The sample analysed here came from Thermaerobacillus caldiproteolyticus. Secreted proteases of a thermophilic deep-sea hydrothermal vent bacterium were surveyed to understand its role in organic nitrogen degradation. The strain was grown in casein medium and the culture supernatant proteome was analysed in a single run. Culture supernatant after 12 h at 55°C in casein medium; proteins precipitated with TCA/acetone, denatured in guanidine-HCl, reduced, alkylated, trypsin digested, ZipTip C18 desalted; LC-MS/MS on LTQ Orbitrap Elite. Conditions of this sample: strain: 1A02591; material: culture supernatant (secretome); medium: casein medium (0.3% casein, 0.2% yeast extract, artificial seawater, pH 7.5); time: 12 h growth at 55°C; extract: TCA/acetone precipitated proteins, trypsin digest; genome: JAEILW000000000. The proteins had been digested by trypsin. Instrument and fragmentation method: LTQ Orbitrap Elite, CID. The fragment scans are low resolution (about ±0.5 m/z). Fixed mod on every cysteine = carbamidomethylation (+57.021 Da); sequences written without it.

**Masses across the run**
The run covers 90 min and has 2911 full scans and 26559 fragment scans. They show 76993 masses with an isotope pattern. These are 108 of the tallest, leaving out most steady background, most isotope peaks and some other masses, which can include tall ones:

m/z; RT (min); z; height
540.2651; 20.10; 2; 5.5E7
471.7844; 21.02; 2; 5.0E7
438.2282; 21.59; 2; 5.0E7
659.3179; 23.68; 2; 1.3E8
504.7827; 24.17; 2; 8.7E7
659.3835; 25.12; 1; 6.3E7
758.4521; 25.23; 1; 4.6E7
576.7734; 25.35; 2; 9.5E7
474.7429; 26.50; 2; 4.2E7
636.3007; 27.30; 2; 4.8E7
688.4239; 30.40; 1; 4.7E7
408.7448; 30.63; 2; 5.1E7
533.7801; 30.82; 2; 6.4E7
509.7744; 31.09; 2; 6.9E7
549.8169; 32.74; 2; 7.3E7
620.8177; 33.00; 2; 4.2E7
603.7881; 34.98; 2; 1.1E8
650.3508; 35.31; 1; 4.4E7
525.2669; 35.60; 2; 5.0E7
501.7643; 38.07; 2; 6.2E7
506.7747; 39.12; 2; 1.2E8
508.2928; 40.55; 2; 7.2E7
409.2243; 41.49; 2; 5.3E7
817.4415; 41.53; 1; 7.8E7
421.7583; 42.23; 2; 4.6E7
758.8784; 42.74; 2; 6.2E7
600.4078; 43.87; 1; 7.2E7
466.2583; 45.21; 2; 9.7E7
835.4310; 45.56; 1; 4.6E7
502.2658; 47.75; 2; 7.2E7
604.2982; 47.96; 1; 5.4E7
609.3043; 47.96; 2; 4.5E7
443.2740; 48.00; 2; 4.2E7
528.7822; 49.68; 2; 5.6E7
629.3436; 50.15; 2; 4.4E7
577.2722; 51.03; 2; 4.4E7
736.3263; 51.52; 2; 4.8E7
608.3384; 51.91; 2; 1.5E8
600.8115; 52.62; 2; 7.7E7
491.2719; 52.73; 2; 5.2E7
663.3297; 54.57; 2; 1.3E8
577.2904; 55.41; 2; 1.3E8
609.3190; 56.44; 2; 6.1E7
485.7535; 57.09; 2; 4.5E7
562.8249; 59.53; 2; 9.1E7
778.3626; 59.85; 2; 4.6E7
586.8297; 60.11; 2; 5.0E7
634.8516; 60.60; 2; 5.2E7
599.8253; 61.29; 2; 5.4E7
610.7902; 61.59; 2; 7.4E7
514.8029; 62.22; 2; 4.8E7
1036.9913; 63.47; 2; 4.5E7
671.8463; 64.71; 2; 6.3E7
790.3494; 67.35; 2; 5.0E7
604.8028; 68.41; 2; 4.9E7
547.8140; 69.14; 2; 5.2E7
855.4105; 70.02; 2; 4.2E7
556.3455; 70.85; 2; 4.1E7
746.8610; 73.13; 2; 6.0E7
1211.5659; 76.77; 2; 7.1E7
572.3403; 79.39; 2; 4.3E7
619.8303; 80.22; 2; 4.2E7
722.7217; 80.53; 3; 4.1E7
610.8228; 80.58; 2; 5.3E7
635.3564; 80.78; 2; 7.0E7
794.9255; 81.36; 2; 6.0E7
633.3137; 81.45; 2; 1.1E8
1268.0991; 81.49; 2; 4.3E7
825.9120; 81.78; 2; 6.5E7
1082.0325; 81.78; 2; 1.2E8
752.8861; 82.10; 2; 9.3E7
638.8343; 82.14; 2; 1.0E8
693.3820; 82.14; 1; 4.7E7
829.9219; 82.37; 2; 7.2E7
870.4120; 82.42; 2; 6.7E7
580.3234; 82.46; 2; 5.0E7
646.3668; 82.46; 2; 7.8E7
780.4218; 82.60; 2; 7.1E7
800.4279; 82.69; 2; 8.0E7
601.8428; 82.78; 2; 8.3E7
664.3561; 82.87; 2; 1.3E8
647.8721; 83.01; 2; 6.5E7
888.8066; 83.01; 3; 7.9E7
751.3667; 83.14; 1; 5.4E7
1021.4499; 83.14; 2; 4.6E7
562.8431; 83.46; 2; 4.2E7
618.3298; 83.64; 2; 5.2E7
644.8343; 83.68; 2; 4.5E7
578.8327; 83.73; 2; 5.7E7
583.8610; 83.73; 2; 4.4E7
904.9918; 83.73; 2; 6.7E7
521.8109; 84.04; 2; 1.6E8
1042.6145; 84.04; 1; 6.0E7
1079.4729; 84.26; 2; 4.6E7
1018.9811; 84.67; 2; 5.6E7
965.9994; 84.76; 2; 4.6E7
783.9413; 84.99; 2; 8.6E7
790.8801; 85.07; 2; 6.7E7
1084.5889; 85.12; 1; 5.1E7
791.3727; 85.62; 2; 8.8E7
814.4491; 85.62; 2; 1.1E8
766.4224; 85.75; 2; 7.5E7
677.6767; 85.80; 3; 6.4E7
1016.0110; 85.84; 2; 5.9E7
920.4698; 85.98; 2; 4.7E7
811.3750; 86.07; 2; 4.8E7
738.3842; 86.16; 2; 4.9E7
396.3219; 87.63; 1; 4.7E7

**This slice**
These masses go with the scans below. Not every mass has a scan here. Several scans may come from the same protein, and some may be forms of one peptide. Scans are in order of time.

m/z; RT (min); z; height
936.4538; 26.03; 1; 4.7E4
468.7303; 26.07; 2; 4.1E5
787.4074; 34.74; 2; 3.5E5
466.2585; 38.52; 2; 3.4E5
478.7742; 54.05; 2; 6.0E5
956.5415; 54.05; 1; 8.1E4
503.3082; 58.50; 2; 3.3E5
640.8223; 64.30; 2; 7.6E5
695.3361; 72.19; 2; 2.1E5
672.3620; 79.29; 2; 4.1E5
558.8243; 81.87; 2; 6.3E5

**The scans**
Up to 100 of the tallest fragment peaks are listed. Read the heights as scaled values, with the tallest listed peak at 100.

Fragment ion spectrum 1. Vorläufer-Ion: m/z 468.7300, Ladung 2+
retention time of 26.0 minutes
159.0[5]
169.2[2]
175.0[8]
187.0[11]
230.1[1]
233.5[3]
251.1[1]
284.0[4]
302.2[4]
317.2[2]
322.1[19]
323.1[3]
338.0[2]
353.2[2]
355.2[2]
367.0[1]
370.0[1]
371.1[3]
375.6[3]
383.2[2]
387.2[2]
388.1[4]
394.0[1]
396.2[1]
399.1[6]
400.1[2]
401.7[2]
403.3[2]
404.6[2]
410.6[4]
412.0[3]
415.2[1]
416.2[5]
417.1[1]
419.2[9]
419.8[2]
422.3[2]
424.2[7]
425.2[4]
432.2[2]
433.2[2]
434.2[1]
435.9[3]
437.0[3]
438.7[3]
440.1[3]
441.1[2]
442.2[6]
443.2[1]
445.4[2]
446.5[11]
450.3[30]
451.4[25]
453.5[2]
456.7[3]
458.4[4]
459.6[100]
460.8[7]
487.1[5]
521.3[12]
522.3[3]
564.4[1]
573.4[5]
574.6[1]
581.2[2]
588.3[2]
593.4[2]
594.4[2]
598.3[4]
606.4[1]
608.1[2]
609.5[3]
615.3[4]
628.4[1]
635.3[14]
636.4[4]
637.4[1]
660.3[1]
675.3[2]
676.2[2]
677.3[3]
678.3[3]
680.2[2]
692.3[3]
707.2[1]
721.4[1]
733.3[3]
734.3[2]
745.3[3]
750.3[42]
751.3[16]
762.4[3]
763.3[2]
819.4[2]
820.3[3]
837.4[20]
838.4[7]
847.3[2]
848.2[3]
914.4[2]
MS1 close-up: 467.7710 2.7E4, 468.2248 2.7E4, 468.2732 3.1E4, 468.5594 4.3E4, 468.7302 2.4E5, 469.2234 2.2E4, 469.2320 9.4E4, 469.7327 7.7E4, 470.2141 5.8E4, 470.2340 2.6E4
Ion assignments: a2 at 159.0; y1 at 175.0; b2 at 187.0; b3-H2O at 284.0; b3 at 302.2; y2 at 322.1; a4 at 388.1; b4-NH3 at 399.1; b4-NH3 M+1 at 400.1; b4 at 416.2; b4 M+1 at 417.1; y7^2 at 419.2; y3-H2O at 432.2; y3-NH3 at 433.2; y3 at 450.3; p-H2O^2 at 459.6; b5 at 487.1; y4 at 521.3; y4 M+1 at 522.3; b6-NH3 at 598.3; b6 at 615.3; y5 at 635.3; y5 M+1 at 636.4; y6-NH3 at 733.3; b7-NH3 at 745.3; y6 at 750.3; y6 M+1 at 751.3; b7 at 762.4; y7-NH3 at 820.3; y7 at 837.4; y7 M+1 at 838.4
Best hit: VSDNAQFR - 99%
Source protein: S1 motif domain-containing protein (HNR31_003157, A0A7V9Z953, Thermaerobacillus caldiproteolyticus)

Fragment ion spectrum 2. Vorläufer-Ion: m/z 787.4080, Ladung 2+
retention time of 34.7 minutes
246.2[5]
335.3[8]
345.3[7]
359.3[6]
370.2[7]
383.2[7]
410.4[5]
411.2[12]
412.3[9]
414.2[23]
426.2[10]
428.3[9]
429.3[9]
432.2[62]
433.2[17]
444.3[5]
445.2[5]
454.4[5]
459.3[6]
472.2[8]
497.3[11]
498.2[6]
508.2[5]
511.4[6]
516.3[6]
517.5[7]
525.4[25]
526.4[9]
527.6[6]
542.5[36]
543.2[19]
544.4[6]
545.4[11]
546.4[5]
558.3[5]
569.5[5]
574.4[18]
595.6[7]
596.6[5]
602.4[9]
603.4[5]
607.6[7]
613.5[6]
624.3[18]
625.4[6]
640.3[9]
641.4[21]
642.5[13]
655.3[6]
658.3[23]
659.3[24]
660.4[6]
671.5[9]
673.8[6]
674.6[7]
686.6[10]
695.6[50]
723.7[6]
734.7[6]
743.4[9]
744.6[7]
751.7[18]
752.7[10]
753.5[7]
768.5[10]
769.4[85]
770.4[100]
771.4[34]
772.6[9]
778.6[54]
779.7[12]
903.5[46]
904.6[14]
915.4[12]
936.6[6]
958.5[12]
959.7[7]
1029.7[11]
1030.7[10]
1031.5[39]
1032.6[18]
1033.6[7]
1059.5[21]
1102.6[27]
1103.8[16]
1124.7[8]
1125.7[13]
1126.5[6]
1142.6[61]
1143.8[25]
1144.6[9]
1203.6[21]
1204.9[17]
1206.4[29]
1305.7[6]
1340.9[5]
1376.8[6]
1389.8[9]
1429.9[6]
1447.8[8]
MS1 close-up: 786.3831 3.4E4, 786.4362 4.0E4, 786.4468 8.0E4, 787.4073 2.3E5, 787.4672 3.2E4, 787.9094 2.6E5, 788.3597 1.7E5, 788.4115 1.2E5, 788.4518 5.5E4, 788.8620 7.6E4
Ion assignments: y3 at 335.3; y4-H2O at 414.2; y4 at 432.2; y4 M+1 at 433.2; a5 at 444.3; b5-H2O at 454.4; b5 at 472.2; y9^2 at 516.3; b6-H2O at 525.4; b6-H2O M+1 at 526.4; y5 at 545.4; y5 M+1 at 546.4; y11^2 at 602.4; y6-H2O at 641.4; y6 at 659.3; y6 M+1 at 660.4; y13^2 at 695.6; p-H2O^2 at 778.6; y8 at 903.5; y8 M+1 at 904.6; b9 at 915.4; y9 at 1031.5; y9 M+1 at 1032.6; y10 at 1102.6; b11 at 1142.6; y11 at 1203.6; y13 at 1389.8
Best hit: ALGETAKDENLPTSK - 99%
Source protein: Uncharacterized protein (HNR31_002893, A0A7W0BZJ0, Thermaerobacillus caldiproteolyticus)

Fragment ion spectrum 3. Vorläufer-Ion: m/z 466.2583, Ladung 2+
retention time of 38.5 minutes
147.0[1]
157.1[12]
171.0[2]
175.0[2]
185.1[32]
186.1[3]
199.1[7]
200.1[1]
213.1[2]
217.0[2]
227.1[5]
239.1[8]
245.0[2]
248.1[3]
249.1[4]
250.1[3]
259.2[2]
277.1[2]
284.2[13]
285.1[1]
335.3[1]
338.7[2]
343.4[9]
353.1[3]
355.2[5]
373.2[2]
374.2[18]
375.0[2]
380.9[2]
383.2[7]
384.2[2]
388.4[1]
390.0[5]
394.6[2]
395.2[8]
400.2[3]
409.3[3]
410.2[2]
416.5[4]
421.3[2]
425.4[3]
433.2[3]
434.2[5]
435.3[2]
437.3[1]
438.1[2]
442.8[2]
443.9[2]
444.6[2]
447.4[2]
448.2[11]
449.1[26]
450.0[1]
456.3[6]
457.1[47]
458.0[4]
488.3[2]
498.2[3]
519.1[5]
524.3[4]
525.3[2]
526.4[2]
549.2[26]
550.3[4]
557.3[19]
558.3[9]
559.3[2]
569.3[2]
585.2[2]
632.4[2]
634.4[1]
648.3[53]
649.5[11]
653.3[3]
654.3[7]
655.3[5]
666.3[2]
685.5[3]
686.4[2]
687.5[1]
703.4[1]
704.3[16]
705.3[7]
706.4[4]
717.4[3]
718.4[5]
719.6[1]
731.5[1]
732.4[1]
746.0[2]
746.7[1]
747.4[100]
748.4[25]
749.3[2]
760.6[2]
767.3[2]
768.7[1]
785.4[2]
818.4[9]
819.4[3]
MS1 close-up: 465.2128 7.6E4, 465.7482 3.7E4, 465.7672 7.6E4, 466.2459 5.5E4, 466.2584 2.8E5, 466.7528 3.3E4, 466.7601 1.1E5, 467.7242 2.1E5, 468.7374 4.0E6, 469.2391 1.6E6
Ion assignments: a2 at 157.1; b2 at 185.1; b3 at 284.2; a4 at 355.2; y7^2 at 374.2; b4 at 383.2; b4 M+1 at 384.2; y4 at 434.2; y4 M+1 at 435.3; p-H2O^2 at 457.1; b5 at 498.2; y5 at 549.2; y5 M+1 at 550.3; y6 at 648.3; y6 M+1 at 649.5; y7 at 747.4; y7 M+1 at 748.4; b8-H2O at 767.3; y8 at 818.4; y8 M+1 at 819.4
Best hit: LAVVDETGK - 99%
Source protein: S1 motif domain-containing protein (HNR31_003157, A0A7V9Z953, Thermaerobacillus caldiproteolyticus)

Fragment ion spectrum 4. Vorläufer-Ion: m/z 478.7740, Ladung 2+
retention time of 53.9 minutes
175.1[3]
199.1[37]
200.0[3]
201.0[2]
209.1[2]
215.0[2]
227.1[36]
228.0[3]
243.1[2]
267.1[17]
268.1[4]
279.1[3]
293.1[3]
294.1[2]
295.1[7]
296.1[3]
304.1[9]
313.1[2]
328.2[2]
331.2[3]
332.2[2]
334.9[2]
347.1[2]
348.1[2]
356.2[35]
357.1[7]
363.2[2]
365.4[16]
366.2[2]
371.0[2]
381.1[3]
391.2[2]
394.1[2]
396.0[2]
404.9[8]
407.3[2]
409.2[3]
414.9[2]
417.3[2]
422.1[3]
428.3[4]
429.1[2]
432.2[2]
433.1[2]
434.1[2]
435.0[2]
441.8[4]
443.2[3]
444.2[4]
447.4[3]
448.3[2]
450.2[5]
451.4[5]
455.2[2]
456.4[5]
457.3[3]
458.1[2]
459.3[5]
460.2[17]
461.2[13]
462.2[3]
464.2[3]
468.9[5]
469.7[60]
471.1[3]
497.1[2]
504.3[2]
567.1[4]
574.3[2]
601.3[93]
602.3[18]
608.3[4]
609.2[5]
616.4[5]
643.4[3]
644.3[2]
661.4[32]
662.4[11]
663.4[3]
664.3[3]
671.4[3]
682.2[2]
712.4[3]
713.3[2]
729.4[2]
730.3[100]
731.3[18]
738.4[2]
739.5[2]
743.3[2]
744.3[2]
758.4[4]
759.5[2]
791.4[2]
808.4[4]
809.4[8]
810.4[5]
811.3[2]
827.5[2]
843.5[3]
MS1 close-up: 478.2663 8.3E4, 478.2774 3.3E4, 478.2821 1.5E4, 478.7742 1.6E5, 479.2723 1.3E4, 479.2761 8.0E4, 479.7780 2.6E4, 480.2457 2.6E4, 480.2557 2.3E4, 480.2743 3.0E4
Ion assignments: y1 at 175.1; a2 at 199.1; b2 at 227.1; y2 at 304.1; b3 at 356.2; b3 M+1 at 357.1; p-H2O^2 at 469.7; y5 at 601.3; y5 M+1 at 602.3; y6-H2O at 712.4; y6 at 730.3; y6 M+1 at 731.3; y7 at 843.5
Best hit: LIEPSIER - 99%
Source protein: S1 motif domain-containing protein (HNR31_003157, A0A7V9Z953, Thermaerobacillus caldiproteolyticus)

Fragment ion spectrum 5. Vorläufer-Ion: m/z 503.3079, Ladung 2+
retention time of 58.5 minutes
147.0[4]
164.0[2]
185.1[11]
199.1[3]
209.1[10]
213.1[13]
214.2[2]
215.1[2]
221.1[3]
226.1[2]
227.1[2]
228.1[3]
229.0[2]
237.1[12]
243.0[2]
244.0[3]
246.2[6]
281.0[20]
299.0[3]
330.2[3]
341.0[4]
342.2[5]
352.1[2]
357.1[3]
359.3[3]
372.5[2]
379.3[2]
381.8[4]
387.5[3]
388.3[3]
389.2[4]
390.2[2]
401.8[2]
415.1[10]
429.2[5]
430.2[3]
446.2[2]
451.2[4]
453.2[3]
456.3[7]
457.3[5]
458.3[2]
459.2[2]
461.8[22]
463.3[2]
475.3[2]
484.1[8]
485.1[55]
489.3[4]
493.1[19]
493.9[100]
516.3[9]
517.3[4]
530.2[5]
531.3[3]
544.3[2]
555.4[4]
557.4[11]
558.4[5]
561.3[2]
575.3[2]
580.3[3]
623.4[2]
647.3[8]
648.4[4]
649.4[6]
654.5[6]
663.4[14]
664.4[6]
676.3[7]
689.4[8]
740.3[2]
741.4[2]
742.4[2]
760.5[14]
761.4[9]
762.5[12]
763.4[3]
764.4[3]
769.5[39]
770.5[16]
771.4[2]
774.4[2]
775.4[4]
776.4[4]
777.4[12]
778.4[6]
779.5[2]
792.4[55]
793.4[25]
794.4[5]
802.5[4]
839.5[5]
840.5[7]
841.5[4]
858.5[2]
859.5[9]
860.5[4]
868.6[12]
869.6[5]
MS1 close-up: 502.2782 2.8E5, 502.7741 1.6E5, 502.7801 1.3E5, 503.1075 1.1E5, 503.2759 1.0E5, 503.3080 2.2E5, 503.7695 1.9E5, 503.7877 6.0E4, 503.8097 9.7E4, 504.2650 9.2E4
Ion assignments: a2 at 209.1; y2-H2O at 228.1; b2 at 237.1; y2 at 246.2; b3 at 352.1; y3 at 359.3; b4 at 451.2; p-H2O^2 at 493.9; b5-H2O at 530.2; y5 at 555.4; b6 at 647.3; b6 M+1 at 648.4; y6 at 654.5; b7 at 760.5; b7 M+1 at 761.4; y7 at 769.5; y7 M+1 at 770.5; b8 at 859.5; b8 M+1 at 860.5; y8 at 868.6; y8 M+1 at 869.6
Best hit: HVDVPVIVK - 99%
Source protein: Isopentenyl-diphosphate delta-isomerase (fni, A0A7V9Z6L1, Thermaerobacillus caldiproteolyticus)

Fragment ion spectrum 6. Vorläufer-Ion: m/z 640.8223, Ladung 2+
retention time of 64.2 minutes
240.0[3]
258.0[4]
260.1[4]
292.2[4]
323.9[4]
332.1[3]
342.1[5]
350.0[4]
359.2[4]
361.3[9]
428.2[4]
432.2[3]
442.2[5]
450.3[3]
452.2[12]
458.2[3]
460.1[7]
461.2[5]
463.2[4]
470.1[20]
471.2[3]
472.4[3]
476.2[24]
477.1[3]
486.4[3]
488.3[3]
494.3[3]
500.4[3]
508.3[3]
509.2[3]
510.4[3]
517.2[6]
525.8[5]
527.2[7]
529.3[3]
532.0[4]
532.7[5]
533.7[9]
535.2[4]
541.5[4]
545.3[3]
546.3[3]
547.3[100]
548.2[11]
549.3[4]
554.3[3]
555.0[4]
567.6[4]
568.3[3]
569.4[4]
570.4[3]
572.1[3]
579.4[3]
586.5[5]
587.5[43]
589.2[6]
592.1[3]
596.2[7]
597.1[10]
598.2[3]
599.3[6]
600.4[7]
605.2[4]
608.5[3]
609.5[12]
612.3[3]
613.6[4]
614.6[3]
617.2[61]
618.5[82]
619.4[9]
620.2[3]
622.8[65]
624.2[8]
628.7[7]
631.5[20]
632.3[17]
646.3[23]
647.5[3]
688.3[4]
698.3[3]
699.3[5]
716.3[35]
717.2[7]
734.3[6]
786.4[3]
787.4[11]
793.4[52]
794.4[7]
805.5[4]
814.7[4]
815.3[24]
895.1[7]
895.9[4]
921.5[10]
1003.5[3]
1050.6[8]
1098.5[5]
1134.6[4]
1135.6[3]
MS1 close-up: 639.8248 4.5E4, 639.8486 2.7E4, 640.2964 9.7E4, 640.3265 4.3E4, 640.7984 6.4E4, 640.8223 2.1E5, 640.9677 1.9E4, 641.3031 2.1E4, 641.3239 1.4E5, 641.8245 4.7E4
Ion assignments: y2 at 260.1; a3 at 332.1; b3-H2O at 342.1; y3 at 361.3; y8-H2O^2 at 452.2; y4-H2O at 458.2; b4-H2O at 470.1; y4 at 476.2; y4 M+1 at 477.1; b4 at 488.3; y5-H2O at 529.3; y5 at 547.3; y5 M+1 at 548.2; b5-H2O at 617.2; y6 at 646.3; y6 M+1 at 647.5; b6-H2O at 716.3; b6 at 734.3; b7-H2O at 787.4; y7 at 793.4; y7 M+1 at 794.4; y8 at 921.5; b9-H2O at 1003.5; y9 at 1050.6
Best hit: ETEQFVADTLK - 99%
Source protein: S1 motif domain-containing protein (HNR31_003157, A0A7V9Z953, Thermaerobacillus caldiproteolyticus)

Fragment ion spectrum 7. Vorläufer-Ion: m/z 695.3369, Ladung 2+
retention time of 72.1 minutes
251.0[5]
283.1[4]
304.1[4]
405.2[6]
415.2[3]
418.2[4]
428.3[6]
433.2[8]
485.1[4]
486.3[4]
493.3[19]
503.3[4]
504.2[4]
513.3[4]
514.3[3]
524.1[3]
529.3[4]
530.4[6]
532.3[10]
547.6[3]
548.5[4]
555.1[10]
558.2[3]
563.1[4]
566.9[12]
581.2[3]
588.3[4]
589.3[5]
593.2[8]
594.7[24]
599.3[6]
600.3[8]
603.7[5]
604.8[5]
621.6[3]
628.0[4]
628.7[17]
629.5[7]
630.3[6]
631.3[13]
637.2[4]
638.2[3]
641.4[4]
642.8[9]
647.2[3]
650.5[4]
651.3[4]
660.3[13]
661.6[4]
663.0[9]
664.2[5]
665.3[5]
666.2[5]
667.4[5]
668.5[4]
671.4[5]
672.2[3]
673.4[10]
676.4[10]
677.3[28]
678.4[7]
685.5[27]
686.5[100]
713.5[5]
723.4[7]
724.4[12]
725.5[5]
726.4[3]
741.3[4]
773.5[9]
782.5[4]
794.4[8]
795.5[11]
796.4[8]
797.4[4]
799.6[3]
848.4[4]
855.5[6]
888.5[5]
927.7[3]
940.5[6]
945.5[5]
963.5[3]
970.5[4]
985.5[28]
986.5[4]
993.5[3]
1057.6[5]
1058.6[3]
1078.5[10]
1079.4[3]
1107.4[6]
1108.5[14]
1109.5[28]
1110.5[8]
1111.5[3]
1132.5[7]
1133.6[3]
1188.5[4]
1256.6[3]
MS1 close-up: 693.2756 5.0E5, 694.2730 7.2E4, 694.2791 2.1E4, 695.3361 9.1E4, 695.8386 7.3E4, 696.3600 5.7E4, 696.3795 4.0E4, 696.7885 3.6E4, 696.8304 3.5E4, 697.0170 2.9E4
Ion assignments: y2 at 304.1; b3 at 405.2; y3-H2O at 415.2; y3 at 433.2; y8^2 at 493.3; y4 at 532.3; y9^2 at 566.9; b5-H2O at 599.3; b5-NH3 at 600.3; y10^2 at 631.3; y5 at 660.3; p-H2O^2 at 686.5; y6 at 773.5; y7 at 888.5; b8-NH3 at 940.5; y8 at 985.5; y8 M+1 at 986.5; y9 at 1132.5; y9 M+1 at 1133.6
Best hit: QEFPDLQVEER - 99%
Source protein: S1 motif domain-containing protein (HNR31_003157, A0A7V9Z953, Thermaerobacillus caldiproteolyticus)

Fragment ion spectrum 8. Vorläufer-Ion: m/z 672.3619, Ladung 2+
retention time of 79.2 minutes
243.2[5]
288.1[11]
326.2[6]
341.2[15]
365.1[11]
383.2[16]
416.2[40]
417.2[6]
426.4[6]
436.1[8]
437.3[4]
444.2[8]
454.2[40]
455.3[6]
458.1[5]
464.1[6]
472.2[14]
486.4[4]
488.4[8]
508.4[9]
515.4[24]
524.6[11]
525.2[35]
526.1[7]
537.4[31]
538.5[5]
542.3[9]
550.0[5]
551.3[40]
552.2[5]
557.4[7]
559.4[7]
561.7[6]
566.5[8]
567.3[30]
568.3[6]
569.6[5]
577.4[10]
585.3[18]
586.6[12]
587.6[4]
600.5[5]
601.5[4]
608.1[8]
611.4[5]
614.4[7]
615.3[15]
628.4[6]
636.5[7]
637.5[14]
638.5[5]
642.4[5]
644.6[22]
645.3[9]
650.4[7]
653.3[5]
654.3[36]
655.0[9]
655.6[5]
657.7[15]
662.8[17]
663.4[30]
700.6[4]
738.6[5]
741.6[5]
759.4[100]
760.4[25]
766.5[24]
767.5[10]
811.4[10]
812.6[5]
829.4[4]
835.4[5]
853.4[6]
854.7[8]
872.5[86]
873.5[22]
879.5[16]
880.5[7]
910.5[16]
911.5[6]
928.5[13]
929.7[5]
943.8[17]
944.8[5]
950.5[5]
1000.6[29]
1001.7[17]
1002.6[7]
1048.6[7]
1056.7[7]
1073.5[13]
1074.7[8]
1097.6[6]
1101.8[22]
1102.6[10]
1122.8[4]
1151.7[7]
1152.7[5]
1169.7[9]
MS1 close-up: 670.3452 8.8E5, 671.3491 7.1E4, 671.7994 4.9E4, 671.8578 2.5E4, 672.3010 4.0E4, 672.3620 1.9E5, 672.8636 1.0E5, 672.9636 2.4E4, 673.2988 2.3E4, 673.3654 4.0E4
Ion assignments: b2 at 243.2; y2 at 288.1; b3-H2O at 326.2; b4-H2O at 383.2; y3 at 416.2; y3 M+1 at 417.2; a5 at 444.2; b5-H2O at 454.2; b5-H2O M+1 at 455.3; b5 at 472.2; y4 at 515.4; y10^2 at 551.3; b6-H2O at 567.3; b6-H2O M+1 at 568.3; b6 at 585.3; y11^2 at 608.1; y5 at 644.6; p-H2O^2 at 663.4; y6-H2O at 741.6; y6 at 759.4; y6 M+1 at 760.4; b8-H2O at 811.4; b8 at 829.4; y7 at 872.5; y7 M+1 at 873.5; b9-H2O at 910.5; b9-H2O M+1 at 911.5; b9 at 928.5; b9 M+1 at 929.7; y8 at 943.8; y8 M+1 at 944.8; y9 at 1000.6; y9 M+1 at 1001.7; y10 at 1101.8; y10 M+1 at 1102.6; b11-H2O at 1151.7; b11 at 1169.7
Best hit: ELTGALDEVQIR - 99%
Source protein: S1 motif domain-containing protein (HNR31_003157, A0A7V9Z953, Thermaerobacillus caldiproteolyticus)

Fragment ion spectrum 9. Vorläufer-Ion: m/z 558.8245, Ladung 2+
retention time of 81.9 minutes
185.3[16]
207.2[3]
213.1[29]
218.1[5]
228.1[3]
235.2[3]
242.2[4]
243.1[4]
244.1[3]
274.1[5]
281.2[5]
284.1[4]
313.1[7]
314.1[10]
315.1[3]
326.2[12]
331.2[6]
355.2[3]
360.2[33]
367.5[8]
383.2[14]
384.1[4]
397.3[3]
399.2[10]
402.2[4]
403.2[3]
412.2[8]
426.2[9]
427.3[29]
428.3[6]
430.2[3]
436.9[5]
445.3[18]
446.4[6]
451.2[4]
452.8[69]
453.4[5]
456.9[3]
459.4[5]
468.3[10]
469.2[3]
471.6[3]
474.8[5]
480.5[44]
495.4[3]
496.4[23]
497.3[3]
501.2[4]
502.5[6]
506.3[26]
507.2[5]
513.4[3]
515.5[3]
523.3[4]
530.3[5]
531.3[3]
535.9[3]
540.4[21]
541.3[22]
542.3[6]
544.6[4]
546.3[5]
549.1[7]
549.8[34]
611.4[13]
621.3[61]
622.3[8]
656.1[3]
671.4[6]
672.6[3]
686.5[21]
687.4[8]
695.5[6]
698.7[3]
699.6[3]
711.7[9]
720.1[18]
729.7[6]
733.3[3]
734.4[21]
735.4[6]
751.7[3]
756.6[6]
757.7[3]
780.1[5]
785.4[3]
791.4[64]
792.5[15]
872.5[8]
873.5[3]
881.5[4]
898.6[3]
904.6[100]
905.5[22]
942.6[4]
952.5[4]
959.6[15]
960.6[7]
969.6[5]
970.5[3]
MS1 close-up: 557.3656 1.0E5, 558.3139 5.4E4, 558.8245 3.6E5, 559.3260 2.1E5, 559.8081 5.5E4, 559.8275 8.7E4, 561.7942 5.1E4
Ion assignments: a2 at 185.3; b2 at 213.1; b3 at 326.2; b4 at 383.2; b4 M+1 at 384.1; y8^2 at 452.8; a5 at 468.3; b5 at 496.4; b5 M+1 at 497.3; y4 at 506.3; y4 M+1 at 507.2; p-H2O^2 at 549.8; b6 at 611.4; y5 at 621.3; y5 M+1 at 622.3; y6 at 734.4; y6 M+1 at 735.4; y7 at 791.4; y7 M+1 at 792.5; y8 at 904.6; y8 M+1 at 905.5; b9 at 942.6
Best hit: IVLGIDPAYR - 99%
Source protein: S1 motif domain-containing protein (HNR31_003157, A0A7V9Z953, Thermaerobacillus caldiproteolyticus)

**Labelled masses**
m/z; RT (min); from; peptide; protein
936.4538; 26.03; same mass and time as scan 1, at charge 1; VSDNAQFR; S1 motif domain-containing protein (A0A7V9Z953)
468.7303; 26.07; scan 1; VSDNAQFR; S1 motif domain-containing protein (A0A7V9Z953)
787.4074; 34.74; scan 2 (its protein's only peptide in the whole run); ALGETAKDENLPTSK; Uncharacterized protein (A0A7W0BZJ0) (rests on one peptide)
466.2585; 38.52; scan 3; LAVVDETGK; S1 motif domain-containing protein (A0A7V9Z953)
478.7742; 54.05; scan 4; LIEPSIER; S1 motif domain-containing protein (A0A7V9Z953)
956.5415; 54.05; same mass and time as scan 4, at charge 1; LIEPSIER; S1 motif domain-containing protein (A0A7V9Z953)
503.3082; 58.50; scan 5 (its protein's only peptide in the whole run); HVDVPVIVK; fni (rests on one peptide)
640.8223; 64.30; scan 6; ETEQFVADTLK; S1 motif domain-containing protein (A0A7V9Z953)
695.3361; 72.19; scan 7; QEFPDLQVEER; S1 motif domain-containing protein (A0A7V9Z953)
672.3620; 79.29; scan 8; ELTGALDEVQIR; S1 motif domain-containing protein (A0A7V9Z953)
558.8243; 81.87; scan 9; IVLGIDPAYR; S1 motif domain-containing protein (A0A7V9Z953)

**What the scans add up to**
- Scans 1, 3, 4, 6, 7, 8 and 9: 7 peptides of S1 motif domain-containing protein (HNR31_003157, A0A7V9Z953, Thermaerobacillus caldiproteolyticus). These scans cover residues 44-55, 172-179, 279-286, 321-330, 335-343, 388-398 and 425-435 of its 721 residues.